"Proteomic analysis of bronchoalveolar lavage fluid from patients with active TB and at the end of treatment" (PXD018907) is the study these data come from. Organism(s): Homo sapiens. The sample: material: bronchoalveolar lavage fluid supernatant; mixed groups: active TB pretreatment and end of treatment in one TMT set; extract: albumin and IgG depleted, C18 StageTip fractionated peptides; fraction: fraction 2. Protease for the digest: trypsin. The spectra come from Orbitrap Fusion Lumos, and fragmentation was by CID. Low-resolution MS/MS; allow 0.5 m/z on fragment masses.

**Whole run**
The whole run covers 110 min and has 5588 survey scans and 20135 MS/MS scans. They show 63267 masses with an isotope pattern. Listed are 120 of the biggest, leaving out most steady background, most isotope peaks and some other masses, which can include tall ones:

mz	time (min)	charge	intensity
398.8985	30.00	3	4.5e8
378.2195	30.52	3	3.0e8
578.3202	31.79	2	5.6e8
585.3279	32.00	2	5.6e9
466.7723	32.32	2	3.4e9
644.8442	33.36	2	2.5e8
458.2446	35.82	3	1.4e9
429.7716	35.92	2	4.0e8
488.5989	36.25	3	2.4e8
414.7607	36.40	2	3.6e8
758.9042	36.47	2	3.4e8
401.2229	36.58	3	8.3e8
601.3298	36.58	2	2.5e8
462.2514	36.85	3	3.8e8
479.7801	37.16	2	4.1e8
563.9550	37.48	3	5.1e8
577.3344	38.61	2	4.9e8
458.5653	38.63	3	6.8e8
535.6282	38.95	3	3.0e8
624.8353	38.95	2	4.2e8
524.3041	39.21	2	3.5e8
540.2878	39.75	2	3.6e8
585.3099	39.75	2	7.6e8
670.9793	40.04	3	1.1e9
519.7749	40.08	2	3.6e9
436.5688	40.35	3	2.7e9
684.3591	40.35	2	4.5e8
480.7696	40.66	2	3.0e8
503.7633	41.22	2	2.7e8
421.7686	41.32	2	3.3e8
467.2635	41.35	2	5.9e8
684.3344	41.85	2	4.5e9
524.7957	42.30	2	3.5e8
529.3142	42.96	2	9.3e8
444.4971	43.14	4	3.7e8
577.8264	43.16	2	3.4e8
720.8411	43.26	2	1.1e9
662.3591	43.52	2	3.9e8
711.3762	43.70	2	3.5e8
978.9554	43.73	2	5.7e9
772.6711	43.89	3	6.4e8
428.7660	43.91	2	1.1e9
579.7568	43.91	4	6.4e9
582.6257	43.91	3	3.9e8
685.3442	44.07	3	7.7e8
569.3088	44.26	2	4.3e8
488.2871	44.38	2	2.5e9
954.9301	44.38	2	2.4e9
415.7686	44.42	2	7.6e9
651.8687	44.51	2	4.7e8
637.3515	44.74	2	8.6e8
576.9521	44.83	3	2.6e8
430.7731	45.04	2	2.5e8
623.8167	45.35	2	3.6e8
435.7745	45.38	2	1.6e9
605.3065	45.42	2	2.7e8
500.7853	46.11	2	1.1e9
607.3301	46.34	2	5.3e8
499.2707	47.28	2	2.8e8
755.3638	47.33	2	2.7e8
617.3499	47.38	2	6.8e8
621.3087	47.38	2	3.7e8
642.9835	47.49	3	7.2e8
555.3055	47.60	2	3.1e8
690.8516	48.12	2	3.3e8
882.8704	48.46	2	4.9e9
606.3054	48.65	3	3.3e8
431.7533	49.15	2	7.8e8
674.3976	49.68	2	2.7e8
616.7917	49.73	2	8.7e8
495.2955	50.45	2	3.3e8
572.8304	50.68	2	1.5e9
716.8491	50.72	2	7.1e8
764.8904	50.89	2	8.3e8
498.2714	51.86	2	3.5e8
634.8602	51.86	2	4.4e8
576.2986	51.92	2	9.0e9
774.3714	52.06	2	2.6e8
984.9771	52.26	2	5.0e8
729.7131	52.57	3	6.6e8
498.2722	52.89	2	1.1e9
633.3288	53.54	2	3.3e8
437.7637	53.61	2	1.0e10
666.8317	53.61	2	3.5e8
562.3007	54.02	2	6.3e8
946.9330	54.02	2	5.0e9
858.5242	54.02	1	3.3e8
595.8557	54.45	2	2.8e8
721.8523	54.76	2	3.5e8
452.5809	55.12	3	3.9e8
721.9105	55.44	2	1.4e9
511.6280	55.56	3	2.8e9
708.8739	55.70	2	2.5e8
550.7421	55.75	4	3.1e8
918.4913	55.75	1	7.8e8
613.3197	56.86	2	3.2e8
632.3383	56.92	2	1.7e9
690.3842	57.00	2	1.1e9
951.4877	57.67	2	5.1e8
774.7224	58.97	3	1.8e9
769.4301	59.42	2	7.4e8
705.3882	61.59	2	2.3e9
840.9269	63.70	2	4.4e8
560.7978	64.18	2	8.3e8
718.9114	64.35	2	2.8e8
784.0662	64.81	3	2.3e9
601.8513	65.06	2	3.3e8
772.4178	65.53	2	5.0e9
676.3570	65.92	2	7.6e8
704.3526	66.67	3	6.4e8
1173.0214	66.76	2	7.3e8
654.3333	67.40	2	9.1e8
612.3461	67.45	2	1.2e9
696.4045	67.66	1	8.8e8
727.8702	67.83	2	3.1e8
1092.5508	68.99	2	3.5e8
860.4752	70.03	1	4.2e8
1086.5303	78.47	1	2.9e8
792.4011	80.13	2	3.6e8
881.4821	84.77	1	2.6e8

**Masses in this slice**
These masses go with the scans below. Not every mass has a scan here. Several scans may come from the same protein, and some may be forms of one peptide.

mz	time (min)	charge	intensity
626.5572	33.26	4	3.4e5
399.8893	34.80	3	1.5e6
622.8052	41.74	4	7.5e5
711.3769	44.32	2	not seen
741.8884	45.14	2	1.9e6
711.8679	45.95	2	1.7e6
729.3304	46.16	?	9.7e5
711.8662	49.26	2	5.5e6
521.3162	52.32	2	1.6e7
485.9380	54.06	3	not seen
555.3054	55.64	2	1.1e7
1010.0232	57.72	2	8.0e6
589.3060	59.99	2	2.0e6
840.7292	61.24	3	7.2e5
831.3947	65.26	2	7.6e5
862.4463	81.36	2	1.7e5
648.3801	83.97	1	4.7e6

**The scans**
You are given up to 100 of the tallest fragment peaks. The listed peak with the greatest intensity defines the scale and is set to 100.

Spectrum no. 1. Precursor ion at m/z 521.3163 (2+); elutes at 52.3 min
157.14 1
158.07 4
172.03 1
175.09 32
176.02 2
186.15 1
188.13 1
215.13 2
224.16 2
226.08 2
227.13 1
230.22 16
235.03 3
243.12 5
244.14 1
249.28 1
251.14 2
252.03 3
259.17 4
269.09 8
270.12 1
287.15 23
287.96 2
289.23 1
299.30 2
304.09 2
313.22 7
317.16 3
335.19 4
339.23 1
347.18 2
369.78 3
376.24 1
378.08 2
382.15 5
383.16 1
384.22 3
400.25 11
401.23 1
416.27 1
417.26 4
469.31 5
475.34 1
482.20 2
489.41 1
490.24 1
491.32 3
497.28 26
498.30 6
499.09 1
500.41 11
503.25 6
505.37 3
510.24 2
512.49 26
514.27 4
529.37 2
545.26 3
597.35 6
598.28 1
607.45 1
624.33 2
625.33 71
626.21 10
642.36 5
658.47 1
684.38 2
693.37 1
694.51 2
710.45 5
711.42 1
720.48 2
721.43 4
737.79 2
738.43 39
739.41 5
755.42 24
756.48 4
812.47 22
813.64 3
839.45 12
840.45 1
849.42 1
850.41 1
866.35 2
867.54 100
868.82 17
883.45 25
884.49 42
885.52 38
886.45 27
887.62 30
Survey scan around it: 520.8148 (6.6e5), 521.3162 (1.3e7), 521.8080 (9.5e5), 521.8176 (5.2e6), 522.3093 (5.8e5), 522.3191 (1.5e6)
Candidate sequences:
#1 (tmt)-GPLQLER - high
Ions assigned:
175.09,y1 +R
304.09,y2 +E
417.26,y3 +L
545.26,y4 +Q
755.42,y6 +PL
287.15,b1 +(tmt)-G
384.22,b2 +P
497.28,b3 +L
625.33,b4 +Q
738.43,b5 +L
867.54,b6 +E
158.07,y1-NH3
400.25,y3-NH3
721.43,b5-NH3
259.17,a1
469.31,a3
597.35,a4
710.45,a5
839.45,a6
512.49,parent-H2O^2
401.23,y3-NH3 13C
498.30,b3 13C
626.21,b4 13C
739.41,b5 13C
756.48,y6 13C

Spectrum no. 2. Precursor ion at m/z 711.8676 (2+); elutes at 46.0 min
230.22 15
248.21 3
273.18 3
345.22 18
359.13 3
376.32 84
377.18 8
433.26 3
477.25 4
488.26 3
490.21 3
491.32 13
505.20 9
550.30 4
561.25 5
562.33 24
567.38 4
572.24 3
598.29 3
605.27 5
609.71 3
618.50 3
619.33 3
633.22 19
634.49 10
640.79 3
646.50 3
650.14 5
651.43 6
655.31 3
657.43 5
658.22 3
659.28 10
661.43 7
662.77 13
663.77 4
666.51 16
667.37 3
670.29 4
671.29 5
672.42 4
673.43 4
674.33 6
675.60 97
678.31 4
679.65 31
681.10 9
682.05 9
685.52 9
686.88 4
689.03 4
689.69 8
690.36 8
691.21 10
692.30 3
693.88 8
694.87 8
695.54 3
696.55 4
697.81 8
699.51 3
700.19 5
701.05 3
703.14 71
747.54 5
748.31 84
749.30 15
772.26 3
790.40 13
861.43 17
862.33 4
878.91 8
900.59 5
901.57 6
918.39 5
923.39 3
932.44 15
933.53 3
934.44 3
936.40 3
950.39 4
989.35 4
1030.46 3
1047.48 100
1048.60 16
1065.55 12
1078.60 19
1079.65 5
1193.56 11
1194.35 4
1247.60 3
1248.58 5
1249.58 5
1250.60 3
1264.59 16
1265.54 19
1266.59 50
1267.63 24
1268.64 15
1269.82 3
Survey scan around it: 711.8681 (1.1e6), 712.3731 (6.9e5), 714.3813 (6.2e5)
Candidate sequences:
#1 (tmt)-DC(cam)QDIAN(deam)K(tmt) - high
Ions assigned:
376.32,y1 +K(tmt)
491.32,y2 +N(deam)
562.33,y3 +A
675.60,y4 +I
790.40,y5 +D
1078.60,y7 +C(cam)Q
345.22,b1 +(tmt)-D
505.20,b2 +C(cam)
633.22,b3 +Q
748.31,b4 +D
861.43,b5 +I
932.44,b6 +A
1047.48,b7 +N(deam)
657.43,y4-H2O
900.59,y6-H2O
901.57,y6-NH3
1030.46,b7-NH3
477.25,a2
605.27,a3
703.14,parent-H2O^2
377.18,y1 13C
749.30,b4 13C
862.33,b5 13C
933.53,b6 13C
1048.60,b7 13C
1079.65,y7 13C

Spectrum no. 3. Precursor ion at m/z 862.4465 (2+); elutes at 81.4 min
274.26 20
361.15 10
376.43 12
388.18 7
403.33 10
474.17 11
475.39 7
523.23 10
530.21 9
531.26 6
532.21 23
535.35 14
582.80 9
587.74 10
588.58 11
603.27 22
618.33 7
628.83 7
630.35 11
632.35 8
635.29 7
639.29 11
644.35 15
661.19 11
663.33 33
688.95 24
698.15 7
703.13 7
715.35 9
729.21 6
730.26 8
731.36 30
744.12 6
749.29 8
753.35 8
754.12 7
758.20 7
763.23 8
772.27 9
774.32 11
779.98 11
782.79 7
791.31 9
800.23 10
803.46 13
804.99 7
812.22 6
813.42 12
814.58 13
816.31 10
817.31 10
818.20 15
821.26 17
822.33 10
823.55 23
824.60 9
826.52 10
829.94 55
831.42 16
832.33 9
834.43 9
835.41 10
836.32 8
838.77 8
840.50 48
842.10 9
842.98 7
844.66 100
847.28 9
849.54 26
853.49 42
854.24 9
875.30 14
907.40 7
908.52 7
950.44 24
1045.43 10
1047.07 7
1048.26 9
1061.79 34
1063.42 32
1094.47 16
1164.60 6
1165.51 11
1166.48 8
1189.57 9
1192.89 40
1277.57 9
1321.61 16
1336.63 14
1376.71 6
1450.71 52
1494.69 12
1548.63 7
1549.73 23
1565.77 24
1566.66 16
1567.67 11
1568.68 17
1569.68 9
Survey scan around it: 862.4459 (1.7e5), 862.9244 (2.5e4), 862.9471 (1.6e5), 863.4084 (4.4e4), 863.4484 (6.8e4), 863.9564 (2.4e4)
Candidate sequences:
#1 (tmt)-GTFQWTIEEEVR - high
Ions assigned:
274.26,y2 +VR
403.33,y3 +E
532.21,y4 +E
661.19,y5 +E
774.32,y6 +I
875.30,y7 +T
1189.57,y9 +QW
1336.63,y10 +F
388.18,b2 +(tmt)-GT
535.35,b3 +F
663.33,b4 +Q
849.54,b5 +W
950.44,b6 +T
1063.42,b7 +I
1321.61,b9 +EE
1450.71,b10 +E
1549.73,b11 +V
831.42,b5-H2O
635.29,a4
1164.60,a8
853.49,parent-H2O^2

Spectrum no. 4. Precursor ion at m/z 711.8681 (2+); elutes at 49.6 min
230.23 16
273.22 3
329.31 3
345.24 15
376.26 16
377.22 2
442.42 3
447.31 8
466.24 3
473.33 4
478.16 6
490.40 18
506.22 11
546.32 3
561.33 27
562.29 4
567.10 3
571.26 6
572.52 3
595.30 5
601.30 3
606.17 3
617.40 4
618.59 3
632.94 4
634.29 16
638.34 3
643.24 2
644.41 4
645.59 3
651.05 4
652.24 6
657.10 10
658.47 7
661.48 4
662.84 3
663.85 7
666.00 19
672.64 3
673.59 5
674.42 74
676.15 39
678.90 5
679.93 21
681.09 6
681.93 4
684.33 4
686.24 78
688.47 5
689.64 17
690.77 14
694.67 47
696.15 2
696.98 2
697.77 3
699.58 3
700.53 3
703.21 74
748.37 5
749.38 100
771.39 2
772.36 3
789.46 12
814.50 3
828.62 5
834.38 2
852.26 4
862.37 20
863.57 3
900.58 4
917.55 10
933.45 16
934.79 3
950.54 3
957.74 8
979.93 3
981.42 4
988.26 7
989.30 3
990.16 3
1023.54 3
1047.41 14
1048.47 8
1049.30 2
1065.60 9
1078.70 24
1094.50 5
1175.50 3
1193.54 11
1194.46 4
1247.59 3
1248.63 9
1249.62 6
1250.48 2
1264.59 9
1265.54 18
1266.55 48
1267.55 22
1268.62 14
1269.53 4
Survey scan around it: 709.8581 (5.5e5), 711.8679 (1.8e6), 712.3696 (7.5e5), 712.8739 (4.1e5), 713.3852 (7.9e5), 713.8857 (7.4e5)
The same precursor as scan 2, but 4 min later. A modification may sit on another residue here, which would move the fragments between the two sites. The peaks in common include that scan's b1, b7, y1 and y7.
Candidate sequences:
#1 (tmt)-DC(cam)Q(deam)DIANK(tmt) - high
Ions assigned:
376.26,y1 +K(tmt)
490.40,y2 +N
561.33,y3 +A
674.42,y4 +I
789.46,y5 +D
1078.70,y7 +C(cam)Q(deam)
345.24,b1 +(tmt)-D
634.29,b3 +C(cam)Q(deam)
749.38,b4 +D
862.37,b5 +I
933.45,b6 +A
1047.41,b7 +N
473.33,y2-NH3
771.39,y5-H2O
900.58,y6-H2O
834.38,a5
703.21,parent-H2O^2
377.22,y1 13C
562.29,y3 13C
1048.47,b7 13C

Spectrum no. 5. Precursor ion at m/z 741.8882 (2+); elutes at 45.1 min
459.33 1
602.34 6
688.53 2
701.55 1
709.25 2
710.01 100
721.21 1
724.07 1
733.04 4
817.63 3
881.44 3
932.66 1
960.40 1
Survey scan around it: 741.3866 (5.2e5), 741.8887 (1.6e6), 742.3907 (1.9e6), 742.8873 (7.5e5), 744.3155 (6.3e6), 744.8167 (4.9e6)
Candidate sequences:
#1 (tmt)-QEDC(cam)VVM(ox)K(tmt) - fairly high
Ions assigned:
881.44,y5
602.34,b3 +(tmt)-QED
960.40,b6 +C(cam)VV
733.04,parent-H2O^2

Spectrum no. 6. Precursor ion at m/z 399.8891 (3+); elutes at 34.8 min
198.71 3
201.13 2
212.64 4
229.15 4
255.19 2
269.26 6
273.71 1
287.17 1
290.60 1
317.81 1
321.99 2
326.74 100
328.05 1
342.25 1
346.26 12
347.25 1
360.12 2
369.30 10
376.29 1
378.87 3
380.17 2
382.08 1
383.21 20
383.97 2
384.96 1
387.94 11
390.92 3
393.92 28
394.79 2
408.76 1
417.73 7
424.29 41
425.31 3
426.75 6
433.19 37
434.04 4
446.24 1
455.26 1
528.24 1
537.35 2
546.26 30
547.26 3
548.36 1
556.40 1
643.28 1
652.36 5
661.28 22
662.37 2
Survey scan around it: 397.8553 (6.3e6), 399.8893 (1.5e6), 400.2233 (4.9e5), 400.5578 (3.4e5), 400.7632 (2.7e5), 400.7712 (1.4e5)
Candidate sequences:
#1 (tmt)-GHLDLSGNR - high
Ions assigned:
346.26,y3 +GNR
433.19,y4 +S
546.26,y5 +L
661.28,y6 +D
387.94,y7^2 +L
424.29,b2 +(tmt)-GH
212.64,b2^2
269.26,b3^2 +L
652.36,b4 +D
326.74,b4^2
383.21,b5^2 +L
426.75,b6^2 +S
417.73,b6-H2O^2
393.92,parent-H2O^3
425.31,b2 13C
434.04,y4 13C
547.26,y5 13C
662.37,y6 13C

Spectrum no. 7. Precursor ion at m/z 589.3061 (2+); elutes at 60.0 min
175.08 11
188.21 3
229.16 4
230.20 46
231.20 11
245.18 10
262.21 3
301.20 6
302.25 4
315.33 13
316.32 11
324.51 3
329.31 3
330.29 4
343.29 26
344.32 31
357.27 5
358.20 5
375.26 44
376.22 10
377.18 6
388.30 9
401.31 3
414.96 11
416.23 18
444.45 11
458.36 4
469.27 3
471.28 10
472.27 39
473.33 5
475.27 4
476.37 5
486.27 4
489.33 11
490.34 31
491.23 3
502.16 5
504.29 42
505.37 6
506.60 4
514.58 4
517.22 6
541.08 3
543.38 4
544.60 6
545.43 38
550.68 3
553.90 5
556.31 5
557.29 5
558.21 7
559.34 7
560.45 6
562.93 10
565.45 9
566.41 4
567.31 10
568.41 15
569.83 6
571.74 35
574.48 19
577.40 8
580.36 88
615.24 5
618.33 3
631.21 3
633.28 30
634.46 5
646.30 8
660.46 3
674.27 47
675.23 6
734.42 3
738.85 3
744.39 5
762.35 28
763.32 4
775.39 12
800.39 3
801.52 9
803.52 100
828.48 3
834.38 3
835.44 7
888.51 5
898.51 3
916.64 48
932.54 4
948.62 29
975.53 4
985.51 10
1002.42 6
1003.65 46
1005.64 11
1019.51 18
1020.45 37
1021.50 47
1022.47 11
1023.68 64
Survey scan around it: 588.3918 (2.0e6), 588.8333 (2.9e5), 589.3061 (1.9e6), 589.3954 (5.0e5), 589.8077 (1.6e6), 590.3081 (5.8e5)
Candidate sequences:
#1 (tmt)-WEEELSR - high
Ions assigned:
175.08,y1 +R
262.21,y2 +S
375.26,y3 +L
504.29,y4 +E
633.28,y5 +E
762.35,y6 +E
416.23,b1 +(tmt)-W
545.43,b2 +E
674.27,b3 +E
803.52,b4 +E
916.64,b5 +L
1003.65,b6 +S
245.18,y2-NH3
357.27,y3-H2O
486.27,y4-H2O
615.24,y5-H2O
744.39,y6-H2O
898.51,b5-H2O
985.51,b6-H2O
388.30,a1
517.22,a2
646.30,a3
775.39,a4
580.36,parent-H2O^2
376.22,y3 13C
505.37,y4 13C
634.46,y5 13C
675.23,b3 13C
763.32,y6 13C

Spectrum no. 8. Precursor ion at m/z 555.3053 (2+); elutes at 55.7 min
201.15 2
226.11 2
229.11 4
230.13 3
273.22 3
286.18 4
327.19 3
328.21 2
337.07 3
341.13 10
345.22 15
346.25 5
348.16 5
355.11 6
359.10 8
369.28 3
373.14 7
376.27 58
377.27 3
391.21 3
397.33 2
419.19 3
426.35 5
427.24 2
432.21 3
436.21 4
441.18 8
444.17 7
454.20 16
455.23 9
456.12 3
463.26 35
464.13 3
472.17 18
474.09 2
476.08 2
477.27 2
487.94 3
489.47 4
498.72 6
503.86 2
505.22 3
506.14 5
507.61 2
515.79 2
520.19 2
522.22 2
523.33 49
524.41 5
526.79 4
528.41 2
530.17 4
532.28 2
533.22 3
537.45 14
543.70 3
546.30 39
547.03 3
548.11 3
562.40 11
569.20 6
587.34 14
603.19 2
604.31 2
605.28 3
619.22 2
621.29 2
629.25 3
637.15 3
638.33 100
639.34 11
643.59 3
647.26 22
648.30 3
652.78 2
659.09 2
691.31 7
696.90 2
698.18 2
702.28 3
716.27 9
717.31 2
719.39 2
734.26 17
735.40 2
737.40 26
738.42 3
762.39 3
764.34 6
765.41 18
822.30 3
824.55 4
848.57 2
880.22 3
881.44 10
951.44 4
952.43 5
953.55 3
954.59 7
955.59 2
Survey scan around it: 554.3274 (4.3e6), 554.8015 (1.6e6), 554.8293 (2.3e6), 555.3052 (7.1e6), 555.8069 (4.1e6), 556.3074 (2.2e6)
Candidate sequences:
#1 LDGSVDFK(tmt) - high
Ions assigned:
376.27,y1 +K(tmt)
523.33,y2 +F
638.33,y3 +D
737.40,y4 +V
881.44,y6 +GS
229.11,b2 +LD
286.18,b3 +G
373.14,b4 +S
472.17,b5 +V
587.34,b6 +D
734.26,b7 +F
719.39,y4-H2O
355.11,b4-H2O
454.20,b5-H2O
569.20,b6-H2O
716.27,b7-H2O
201.15,a2
546.30,parent-H2O^2
377.27,y1 13C
524.41,y2 13C
639.34,y3 13C
717.31,b7-H2O 13C
735.40,b7 13C
738.42,y4 13C

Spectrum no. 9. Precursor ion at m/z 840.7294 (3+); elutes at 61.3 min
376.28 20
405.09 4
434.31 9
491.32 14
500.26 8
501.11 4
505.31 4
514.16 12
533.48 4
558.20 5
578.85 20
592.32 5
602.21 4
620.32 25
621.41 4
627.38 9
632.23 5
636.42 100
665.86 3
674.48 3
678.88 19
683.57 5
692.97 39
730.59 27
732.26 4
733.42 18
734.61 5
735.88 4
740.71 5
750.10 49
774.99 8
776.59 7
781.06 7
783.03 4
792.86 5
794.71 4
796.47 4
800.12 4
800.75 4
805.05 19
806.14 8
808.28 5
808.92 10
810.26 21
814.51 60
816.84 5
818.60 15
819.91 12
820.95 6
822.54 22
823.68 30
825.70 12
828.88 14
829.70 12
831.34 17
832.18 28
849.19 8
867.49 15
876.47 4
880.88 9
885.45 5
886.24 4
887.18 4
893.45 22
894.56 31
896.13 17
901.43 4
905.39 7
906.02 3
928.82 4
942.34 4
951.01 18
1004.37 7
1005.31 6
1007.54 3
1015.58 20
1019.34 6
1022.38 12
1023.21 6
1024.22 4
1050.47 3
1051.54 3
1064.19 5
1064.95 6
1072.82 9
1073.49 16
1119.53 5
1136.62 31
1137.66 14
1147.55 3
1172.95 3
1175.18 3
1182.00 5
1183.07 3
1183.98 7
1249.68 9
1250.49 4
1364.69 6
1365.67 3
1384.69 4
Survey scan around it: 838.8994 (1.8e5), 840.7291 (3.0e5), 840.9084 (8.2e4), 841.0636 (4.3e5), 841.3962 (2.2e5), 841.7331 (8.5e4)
Candidate sequences:
#1 (tmt)-ASGLGDHC(cam)EDINEC(cam)LEDK(tmt) - high
Ions assigned:
376.28,y1 +K(tmt)
491.32,y2 +D
620.32,y3 +E
733.42,y4 +L
893.45,y5 +C(cam)
1022.38,y6 +E
1136.62,y7 +N
1249.68,y8 +I
1364.69,y9 +D
896.13,y12^2 +HC(cam)E
867.49,b7
434.31,b7^2
514.16,b8^2 +C(cam)
578.85,b9^2 +E
636.42,b10^2 +D
1384.69,b11 +I
750.10,b12^2 +N
814.51,b13^2 +E
894.56,b14^2 +C(cam)
951.01,b15^2 +L
1015.58,b16^2 +E
1072.82,b17^2 +D
876.47,y5-NH3
1119.53,y7-NH3
818.60,y11-H2O^2
627.38,b10-H2O^2
692.97,b11^2 or y15^3
621.41,y3 13C
734.61,y4 13C
1023.21,y6 13C
1137.66,y7 13C
1250.49,y8 13C
1365.67,y9 13C

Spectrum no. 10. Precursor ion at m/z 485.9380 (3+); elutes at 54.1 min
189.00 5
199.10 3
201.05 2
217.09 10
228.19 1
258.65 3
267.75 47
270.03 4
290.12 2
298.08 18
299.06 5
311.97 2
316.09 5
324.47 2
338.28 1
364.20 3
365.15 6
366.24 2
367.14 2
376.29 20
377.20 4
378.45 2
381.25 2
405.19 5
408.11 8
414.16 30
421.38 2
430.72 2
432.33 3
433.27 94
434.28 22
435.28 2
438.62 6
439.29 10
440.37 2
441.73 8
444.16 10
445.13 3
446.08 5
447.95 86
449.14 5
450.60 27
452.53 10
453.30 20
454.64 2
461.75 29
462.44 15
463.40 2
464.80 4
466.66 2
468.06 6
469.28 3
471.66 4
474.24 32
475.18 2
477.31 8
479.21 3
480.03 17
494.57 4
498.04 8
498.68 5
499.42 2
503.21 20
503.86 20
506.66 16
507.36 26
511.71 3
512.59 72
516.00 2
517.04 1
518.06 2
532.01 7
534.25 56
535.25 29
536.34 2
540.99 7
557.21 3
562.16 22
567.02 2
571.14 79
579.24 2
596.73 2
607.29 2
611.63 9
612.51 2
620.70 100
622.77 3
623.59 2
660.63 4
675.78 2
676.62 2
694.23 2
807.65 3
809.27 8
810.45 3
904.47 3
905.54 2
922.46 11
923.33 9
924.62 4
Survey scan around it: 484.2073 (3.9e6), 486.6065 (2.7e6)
Candidate sequences:
#1 DTVQIHDITGK(tmt) - high
Ions assigned:
376.29,y1 +K(tmt)
433.27,y2 +G
534.25,y3 +T
267.75,y3^2
450.60,y6^2 +HDI
506.66,y7^2 +I
571.14,y8^2 +Q
620.70,y9^2 +V
414.16,y9^3
447.95,y10^3 +T
217.09,b2 +DT
316.09,b3 +V
444.16,b4 +Q
557.21,b5 +I
809.27,b7 +HD
405.19,b7^2
922.46,b8 +I
461.75,b8^2
512.59,b9^2 +T
199.10,b2-H2O
298.08,b3-H2O
904.47,b8-H2O
503.21,b9-H2O^2
480.03,parent-H2O^3
377.20,y1 13C
434.28,y2 13C
445.13,b4 13C
810.45,b7 13C

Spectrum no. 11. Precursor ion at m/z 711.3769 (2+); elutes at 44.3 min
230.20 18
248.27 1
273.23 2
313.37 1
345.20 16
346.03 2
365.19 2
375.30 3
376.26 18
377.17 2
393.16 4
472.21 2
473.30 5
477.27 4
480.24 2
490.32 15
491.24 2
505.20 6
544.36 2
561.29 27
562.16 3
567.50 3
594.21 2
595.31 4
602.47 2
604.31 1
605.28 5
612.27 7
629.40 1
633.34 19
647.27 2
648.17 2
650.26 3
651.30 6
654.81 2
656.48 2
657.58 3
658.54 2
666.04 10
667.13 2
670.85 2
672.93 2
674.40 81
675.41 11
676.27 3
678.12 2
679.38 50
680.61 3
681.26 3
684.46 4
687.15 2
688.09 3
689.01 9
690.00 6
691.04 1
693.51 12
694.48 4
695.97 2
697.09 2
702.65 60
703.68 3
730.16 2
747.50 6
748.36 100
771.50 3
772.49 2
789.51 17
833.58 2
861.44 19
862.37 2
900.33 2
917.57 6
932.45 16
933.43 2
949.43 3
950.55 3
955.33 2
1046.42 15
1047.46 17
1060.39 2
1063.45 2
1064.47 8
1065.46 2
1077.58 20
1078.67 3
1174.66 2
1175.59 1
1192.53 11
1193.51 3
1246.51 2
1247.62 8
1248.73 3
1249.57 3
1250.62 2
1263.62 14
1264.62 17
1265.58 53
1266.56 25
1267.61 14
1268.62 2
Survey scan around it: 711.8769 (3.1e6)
Relative to scan 2, the neutral mass is about 0.98 Da lighter. Shared peaks include scan 2's b1, b2, b3, b4, b5, b6 and y1.
Candidate sequences:
#1 (tmt)-DC(cam)QDIANK(tmt) - high
Ions assigned:
376.26,y1 +K(tmt)
490.32,y2 +N
561.29,y3 +A
674.40,y4 +I
789.51,y5 +D
917.57,y6 +Q
1077.58,y7 +C(cam)
345.20,b1 +(tmt)-D
505.20,b2 +C(cam)
633.34,b3 +Q
748.36,b4 +D
861.44,b5 +I
932.45,b6 +A
1046.42,b7 +N
473.30,y2-NH3
771.50,y5-H2O
477.27,a2
605.28,a3
702.65,parent-H2O^2
377.17,y1 13C
491.24,y2 13C
562.16,y3 13C
675.41,y4 13C
862.37,b5 13C
933.43,b6 13C
1078.67,y7 13C

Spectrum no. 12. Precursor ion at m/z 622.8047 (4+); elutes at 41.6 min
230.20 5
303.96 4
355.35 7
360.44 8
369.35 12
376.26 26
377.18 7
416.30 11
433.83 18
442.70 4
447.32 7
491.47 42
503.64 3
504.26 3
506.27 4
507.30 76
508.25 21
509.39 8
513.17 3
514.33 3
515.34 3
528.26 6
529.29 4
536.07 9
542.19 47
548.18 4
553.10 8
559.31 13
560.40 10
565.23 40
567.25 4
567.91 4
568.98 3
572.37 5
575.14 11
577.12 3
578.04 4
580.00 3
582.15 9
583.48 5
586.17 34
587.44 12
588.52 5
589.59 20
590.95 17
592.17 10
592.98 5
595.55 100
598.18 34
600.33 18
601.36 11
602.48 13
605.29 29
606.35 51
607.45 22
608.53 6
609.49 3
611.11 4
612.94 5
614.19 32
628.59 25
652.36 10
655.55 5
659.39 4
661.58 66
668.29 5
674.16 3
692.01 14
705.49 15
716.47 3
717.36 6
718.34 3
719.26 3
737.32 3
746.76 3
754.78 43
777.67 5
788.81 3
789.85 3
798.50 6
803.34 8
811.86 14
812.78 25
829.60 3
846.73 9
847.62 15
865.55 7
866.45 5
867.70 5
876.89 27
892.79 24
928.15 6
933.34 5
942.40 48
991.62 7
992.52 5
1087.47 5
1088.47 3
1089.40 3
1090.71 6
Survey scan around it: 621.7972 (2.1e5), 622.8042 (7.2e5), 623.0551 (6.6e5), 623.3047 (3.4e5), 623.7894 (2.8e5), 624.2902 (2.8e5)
Candidate sequences:
#1 (tmt)-GEPSHEN(deam)NRQEDC(cam)VVMK(tmt) - medium
#2 (tmt)-GEPSHENN(deam)RQEDC(cam)VVMK(tmt) - very low
The peaks do not settle the modification site.
Ions assigned (best match):
376.26,y1 +K(tmt)
507.30,y2 +M
606.35,y3 +V
705.49,y4 +V
865.55,y5 +C(cam)
811.86,y11^2
876.89,y12^2 +E
692.01,y15^3 +PSH
416.30,b2 +(tmt)-GE
513.17,b3 +P
600.33,b4 +S
737.32,b5 +H
369.35,b5^2
491.47,b7^2 +EN(deam)
812.78,b12^2
542.19,b12^3
892.79,b13^2 +C(cam)
595.55,b13^3
942.40,b14^2 +V
628.59,b14^3
661.58,b15^3 +V
754.78,b11^2 or y10^2
377.18,y1 13C
508.25,y2 13C
607.45,y3 13C

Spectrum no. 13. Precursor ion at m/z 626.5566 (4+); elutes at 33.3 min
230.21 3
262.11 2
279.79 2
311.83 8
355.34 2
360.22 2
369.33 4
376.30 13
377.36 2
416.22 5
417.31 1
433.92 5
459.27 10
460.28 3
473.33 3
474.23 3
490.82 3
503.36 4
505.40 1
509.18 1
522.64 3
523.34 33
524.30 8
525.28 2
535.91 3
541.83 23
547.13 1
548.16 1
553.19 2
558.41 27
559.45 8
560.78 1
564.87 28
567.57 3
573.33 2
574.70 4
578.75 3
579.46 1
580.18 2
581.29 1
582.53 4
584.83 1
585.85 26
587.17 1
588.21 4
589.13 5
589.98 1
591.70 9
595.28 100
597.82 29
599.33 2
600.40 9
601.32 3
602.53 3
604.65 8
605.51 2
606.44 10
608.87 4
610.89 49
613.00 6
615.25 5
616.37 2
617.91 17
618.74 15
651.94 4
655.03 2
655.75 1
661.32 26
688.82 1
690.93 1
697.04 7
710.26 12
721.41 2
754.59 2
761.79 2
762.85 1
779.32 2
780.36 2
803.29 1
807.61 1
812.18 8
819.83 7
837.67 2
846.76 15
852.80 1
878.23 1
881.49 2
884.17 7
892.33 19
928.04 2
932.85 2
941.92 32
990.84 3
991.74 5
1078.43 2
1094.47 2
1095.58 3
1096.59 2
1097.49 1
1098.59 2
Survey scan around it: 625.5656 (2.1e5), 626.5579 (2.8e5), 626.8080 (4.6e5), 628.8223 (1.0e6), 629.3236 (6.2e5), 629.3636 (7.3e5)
Candidate sequences:
#1 (tmt)-GEPSHENNRQEDC(cam)VVM(ox)K(tmt) - high
Ions assigned:
376.30,y1 +K(tmt)
523.34,y2 +M(ox)
311.83,y3^2 +V
881.49,y5 +C(cam)V
884.17,y12^2
416.22,b2 +(tmt)-GE
600.40,b4 +PS
1094.47,b8
754.59,b11^2 +RQE
541.83,b12^3 +D
892.33,b13^2 +C(cam)
595.28,b13^3
941.92,b14^2 +V
661.32,b15^3 +V
710.26,b16^3 +M(ox)
377.36,y1 13C
417.31,b2 13C
524.30,y2 13C
601.32,b4 13C

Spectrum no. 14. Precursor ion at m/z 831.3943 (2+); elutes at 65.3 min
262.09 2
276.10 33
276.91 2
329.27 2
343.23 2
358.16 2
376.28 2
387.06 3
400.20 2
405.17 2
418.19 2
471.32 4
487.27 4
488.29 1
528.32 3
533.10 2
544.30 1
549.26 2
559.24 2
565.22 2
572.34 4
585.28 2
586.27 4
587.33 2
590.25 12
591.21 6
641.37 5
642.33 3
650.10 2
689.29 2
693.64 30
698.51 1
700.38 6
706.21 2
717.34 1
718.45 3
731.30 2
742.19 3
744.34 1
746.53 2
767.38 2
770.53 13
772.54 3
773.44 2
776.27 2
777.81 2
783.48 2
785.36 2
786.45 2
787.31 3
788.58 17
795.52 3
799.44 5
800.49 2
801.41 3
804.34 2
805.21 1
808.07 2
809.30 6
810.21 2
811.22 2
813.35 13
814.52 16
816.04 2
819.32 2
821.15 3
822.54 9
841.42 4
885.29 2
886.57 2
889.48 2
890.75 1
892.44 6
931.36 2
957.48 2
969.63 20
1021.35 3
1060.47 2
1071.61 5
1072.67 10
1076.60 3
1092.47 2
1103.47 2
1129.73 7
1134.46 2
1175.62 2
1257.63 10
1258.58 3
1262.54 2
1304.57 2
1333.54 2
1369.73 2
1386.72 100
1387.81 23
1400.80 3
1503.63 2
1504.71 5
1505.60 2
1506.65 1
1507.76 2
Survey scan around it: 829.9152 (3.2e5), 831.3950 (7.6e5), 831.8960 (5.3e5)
Candidate sequences:
#1 (tmt)-VAQLEAQC(cam)QEPC(cam) - high
Ions assigned:
276.10,y2 +PC(cam)
405.17,y3 +E
693.64,y5 +C(cam)Q
892.44,y7 +AQ
1021.35,y8 +E
1333.54,y11 +AQL
400.20,b2 +(tmt)-VA
528.32,b3 +Q
641.37,b4 +L
770.53,b5 +E
841.42,b6 +A
969.63,b7 +Q
1129.73,b8 +C(cam)
1257.63,b9 +Q
1386.72,b10 +E
804.34,y6-NH3
822.54,parent-H2O^2
642.33,b4 13C
805.21,y6-NH3 13C
1258.58,b9 13C
1387.81,b10 13C

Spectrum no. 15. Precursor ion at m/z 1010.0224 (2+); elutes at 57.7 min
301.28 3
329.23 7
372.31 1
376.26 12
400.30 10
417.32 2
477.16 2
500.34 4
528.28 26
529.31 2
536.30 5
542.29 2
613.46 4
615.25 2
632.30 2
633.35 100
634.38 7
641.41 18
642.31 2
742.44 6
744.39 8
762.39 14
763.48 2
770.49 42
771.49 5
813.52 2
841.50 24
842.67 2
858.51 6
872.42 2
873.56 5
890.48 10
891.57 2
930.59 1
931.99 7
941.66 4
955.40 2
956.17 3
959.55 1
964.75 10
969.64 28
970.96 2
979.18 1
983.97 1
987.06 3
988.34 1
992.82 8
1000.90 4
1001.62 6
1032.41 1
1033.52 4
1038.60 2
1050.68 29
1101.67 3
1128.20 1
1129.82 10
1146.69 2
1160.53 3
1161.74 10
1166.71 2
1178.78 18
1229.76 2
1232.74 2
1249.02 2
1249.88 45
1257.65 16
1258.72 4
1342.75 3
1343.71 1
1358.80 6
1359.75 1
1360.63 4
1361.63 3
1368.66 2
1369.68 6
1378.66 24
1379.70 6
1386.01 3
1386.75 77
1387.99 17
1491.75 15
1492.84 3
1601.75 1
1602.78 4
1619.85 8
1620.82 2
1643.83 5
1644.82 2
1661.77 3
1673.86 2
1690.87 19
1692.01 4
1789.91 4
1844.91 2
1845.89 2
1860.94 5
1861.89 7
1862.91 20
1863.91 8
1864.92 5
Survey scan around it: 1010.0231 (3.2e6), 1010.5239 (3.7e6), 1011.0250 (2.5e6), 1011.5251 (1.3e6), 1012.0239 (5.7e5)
Compared with scan 14, the neutral mass is about 357.26 Da heavier. Recurring here: scan 14's b2, b3, b4, b5, b6, b7, b9 and b10. Moved by the same mass: that scan's y2 to 633.35 (y3 here), y3 to 762.39 (y4 here), y5 to 1050.68 (y6 here), y8 to 1378.66 (y9 here), y11 to 1690.87 (y12 here).
Candidate sequences:
#1 (tmt)-VAQLEAQC(cam)QEPC(cam)K(tmt) - high
Ions assigned:
376.26,y1 +K(tmt)
536.30,y2 +C(cam)
633.35,y3 +P
762.39,y4 +E
890.48,y5 +Q
1050.68,y6 +C(cam)
1378.66,y9 +EAQ
1491.75,y10 +L
1619.85,y11 +Q
1690.87,y12 +A
329.23,b1 +(tmt)-V
400.30,b2 +A
528.28,b3 +Q
641.41,b4 +L
770.49,b5 +E
841.50,b6 +A
969.64,b7 +Q
1257.65,b9 +C(cam)Q
1386.75,b10 +E
1643.83,b12 +PC(cam)
744.39,y4-H2O
872.42,y5-H2O
1033.52,y6-NH3
1160.53,y7-H2O
1360.63,y9-H2O
1601.75,y11-H2O
1602.78,y11-NH3
1673.86,y12-NH3
1368.66,b10-H2O
1369.68,b10-NH3
301.28,a1
372.31,a2
500.34,a3
613.46,a4
742.44,a5
941.66,a7
1101.67,a8
1358.80,a10
529.31,b3 13C
634.38,y3 13C
642.31,b4 13C
763.48,y4 13C
771.49,b5 13C
842.67,b6 13C
891.57,y5 13C
1258.72,b9 13C
1379.70,y9 13C
1492.84,y10 13C
1620.82,y11 13C
1644.82,b12 13C
1692.01,y12 13C

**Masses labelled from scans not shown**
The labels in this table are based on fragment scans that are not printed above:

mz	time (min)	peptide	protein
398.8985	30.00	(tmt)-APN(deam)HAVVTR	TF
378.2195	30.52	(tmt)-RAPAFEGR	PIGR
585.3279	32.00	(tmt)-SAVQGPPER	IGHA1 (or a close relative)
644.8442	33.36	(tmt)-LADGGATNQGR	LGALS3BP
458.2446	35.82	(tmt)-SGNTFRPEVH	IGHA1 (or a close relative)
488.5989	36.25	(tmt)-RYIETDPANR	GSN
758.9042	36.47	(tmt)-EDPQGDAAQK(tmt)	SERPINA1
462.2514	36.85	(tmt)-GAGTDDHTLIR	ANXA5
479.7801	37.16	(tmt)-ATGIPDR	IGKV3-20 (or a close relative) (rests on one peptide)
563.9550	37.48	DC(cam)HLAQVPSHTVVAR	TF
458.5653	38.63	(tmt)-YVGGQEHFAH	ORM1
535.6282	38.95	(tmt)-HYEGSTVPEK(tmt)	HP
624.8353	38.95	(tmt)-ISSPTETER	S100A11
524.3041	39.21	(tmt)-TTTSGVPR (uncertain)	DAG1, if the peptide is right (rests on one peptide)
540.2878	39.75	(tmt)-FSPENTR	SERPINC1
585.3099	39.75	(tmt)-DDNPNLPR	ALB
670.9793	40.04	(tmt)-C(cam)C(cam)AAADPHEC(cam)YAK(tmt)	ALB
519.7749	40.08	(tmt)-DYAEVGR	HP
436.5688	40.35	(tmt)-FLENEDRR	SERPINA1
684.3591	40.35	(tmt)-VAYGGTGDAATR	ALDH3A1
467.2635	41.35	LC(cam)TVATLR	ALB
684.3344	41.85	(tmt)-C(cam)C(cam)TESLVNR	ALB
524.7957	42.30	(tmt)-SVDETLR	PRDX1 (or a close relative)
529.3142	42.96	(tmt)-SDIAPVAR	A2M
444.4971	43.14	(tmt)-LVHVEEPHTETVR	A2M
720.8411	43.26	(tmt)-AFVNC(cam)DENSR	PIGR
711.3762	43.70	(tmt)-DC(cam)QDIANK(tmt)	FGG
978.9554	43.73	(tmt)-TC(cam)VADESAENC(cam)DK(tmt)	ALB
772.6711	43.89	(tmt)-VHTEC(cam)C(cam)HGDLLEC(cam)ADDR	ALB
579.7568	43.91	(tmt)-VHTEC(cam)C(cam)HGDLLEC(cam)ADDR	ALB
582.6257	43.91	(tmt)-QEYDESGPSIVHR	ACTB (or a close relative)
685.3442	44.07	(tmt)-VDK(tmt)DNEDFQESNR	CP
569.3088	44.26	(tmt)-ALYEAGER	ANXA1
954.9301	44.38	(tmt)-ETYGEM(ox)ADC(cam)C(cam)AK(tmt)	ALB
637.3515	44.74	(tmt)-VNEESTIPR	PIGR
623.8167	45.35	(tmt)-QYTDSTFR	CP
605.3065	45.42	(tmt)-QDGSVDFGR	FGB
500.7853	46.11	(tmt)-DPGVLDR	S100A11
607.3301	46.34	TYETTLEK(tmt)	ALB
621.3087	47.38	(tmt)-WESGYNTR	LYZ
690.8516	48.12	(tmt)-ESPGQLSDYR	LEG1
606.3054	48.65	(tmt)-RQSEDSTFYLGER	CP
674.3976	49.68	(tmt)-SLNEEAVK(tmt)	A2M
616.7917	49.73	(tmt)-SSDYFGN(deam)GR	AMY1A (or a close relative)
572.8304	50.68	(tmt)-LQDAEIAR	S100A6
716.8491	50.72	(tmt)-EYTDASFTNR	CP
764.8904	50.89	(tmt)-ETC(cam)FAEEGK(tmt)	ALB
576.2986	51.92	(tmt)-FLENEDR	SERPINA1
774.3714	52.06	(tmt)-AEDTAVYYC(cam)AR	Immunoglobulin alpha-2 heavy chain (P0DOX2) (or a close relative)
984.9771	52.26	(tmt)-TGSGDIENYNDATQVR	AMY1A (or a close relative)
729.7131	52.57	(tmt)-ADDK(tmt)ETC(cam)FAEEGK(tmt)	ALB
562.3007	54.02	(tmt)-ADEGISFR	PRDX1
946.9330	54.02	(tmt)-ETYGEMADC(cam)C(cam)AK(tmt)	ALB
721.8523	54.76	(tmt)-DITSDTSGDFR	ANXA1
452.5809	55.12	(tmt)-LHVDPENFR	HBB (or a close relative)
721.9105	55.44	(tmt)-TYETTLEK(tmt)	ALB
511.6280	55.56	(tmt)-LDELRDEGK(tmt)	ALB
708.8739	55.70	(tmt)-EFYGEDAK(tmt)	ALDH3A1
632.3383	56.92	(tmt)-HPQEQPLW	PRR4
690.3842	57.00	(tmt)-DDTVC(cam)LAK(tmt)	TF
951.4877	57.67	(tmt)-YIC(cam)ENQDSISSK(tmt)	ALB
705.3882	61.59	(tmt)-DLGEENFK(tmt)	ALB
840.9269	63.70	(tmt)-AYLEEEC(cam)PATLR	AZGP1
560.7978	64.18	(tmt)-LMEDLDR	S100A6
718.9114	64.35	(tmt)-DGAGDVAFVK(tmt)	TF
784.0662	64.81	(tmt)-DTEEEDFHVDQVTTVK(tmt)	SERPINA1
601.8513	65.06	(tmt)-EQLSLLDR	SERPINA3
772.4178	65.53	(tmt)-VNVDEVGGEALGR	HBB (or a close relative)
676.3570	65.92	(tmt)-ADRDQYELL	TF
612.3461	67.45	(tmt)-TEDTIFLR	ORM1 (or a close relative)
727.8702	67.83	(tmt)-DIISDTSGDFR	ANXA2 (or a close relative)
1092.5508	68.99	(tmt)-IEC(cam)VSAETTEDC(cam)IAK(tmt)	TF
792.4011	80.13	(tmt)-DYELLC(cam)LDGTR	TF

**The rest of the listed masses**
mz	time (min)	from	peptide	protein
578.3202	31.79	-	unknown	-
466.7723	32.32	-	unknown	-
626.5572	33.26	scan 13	(tmt)-GEPSHENNRQEDC(cam)VVM(ox)K(tmt)	MRC1
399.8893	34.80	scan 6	(tmt)-GHLDLSGNR	LRG1
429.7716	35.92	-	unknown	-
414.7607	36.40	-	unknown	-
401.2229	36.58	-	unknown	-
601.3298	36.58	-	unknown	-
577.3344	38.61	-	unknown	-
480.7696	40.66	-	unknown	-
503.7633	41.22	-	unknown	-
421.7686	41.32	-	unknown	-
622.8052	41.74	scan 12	(tmt)-GEPSHEN(deam)NRQEDC(cam)VVMK(tmt) (site uncertain)	MRC1
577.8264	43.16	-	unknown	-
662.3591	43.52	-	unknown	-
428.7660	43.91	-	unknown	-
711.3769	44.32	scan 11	(tmt)-DC(cam)QDIANK(tmt)	FGG
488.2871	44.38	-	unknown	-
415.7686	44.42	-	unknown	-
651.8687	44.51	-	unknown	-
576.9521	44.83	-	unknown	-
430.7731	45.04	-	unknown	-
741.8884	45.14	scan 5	(tmt)-QEDC(cam)VVM(ox)K(tmt)	MRC1
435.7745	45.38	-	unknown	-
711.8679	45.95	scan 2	(tmt)-DC(cam)QDIAN(deam)K(tmt)	FGG
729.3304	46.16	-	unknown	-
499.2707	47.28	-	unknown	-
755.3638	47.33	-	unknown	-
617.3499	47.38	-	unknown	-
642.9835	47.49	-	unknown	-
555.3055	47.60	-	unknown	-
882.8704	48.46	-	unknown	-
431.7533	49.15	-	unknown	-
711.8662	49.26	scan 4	(tmt)-DC(cam)Q(deam)DIANK(tmt)	FGG
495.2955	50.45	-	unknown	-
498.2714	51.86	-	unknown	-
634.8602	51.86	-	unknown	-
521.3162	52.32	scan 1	(tmt)-GPLQLER	LRG1
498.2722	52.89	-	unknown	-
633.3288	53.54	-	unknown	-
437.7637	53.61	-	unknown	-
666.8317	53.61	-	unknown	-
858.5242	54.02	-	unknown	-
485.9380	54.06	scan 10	DTVQIHDITGK(tmt)	FGG
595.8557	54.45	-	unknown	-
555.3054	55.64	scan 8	LDGSVDFK(tmt)	FGG
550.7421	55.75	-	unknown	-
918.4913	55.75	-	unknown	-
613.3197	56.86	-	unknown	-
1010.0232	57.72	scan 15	(tmt)-VAQLEAQC(cam)QEPC(cam)K(tmt)	FGG
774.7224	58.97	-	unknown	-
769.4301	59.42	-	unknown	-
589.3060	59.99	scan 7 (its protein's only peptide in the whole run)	(tmt)-WEEELSR	ICAM3 (rests on one peptide)
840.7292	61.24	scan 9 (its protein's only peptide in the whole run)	(tmt)-ASGLGDHC(cam)EDINEC(cam)LEDK(tmt)	LTBP1 (rests on one peptide)
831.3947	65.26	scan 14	(tmt)-VAQLEAQC(cam)QEPC(cam)	FGG
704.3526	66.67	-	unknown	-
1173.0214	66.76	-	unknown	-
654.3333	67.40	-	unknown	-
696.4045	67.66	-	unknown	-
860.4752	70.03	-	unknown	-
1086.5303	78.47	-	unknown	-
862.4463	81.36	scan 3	(tmt)-GTFQWTIEEEVR	MRC1
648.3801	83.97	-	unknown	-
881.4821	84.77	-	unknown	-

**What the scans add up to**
- Scans 1 and 6: 2 peptides of Leucine-rich alpha-2-glycoprotein (LRG1, P02750). These scans cover residues 167-175 and 210-216 of its 347 residues.
- Scans 2, 4, 8, 10, 11, 14 and 15: 5 peptides of Fibrinogen gamma chain (FGG, P02679). These scans cover residues 154-185 and 224-231 of its 453 residues.
- Scans 3, 5, 12 and 13: 3 peptides of Macrophage mannose receptor 1 (MRC1, P22897). These scans cover residues 451-467 and 574-585 of its 1456 residues.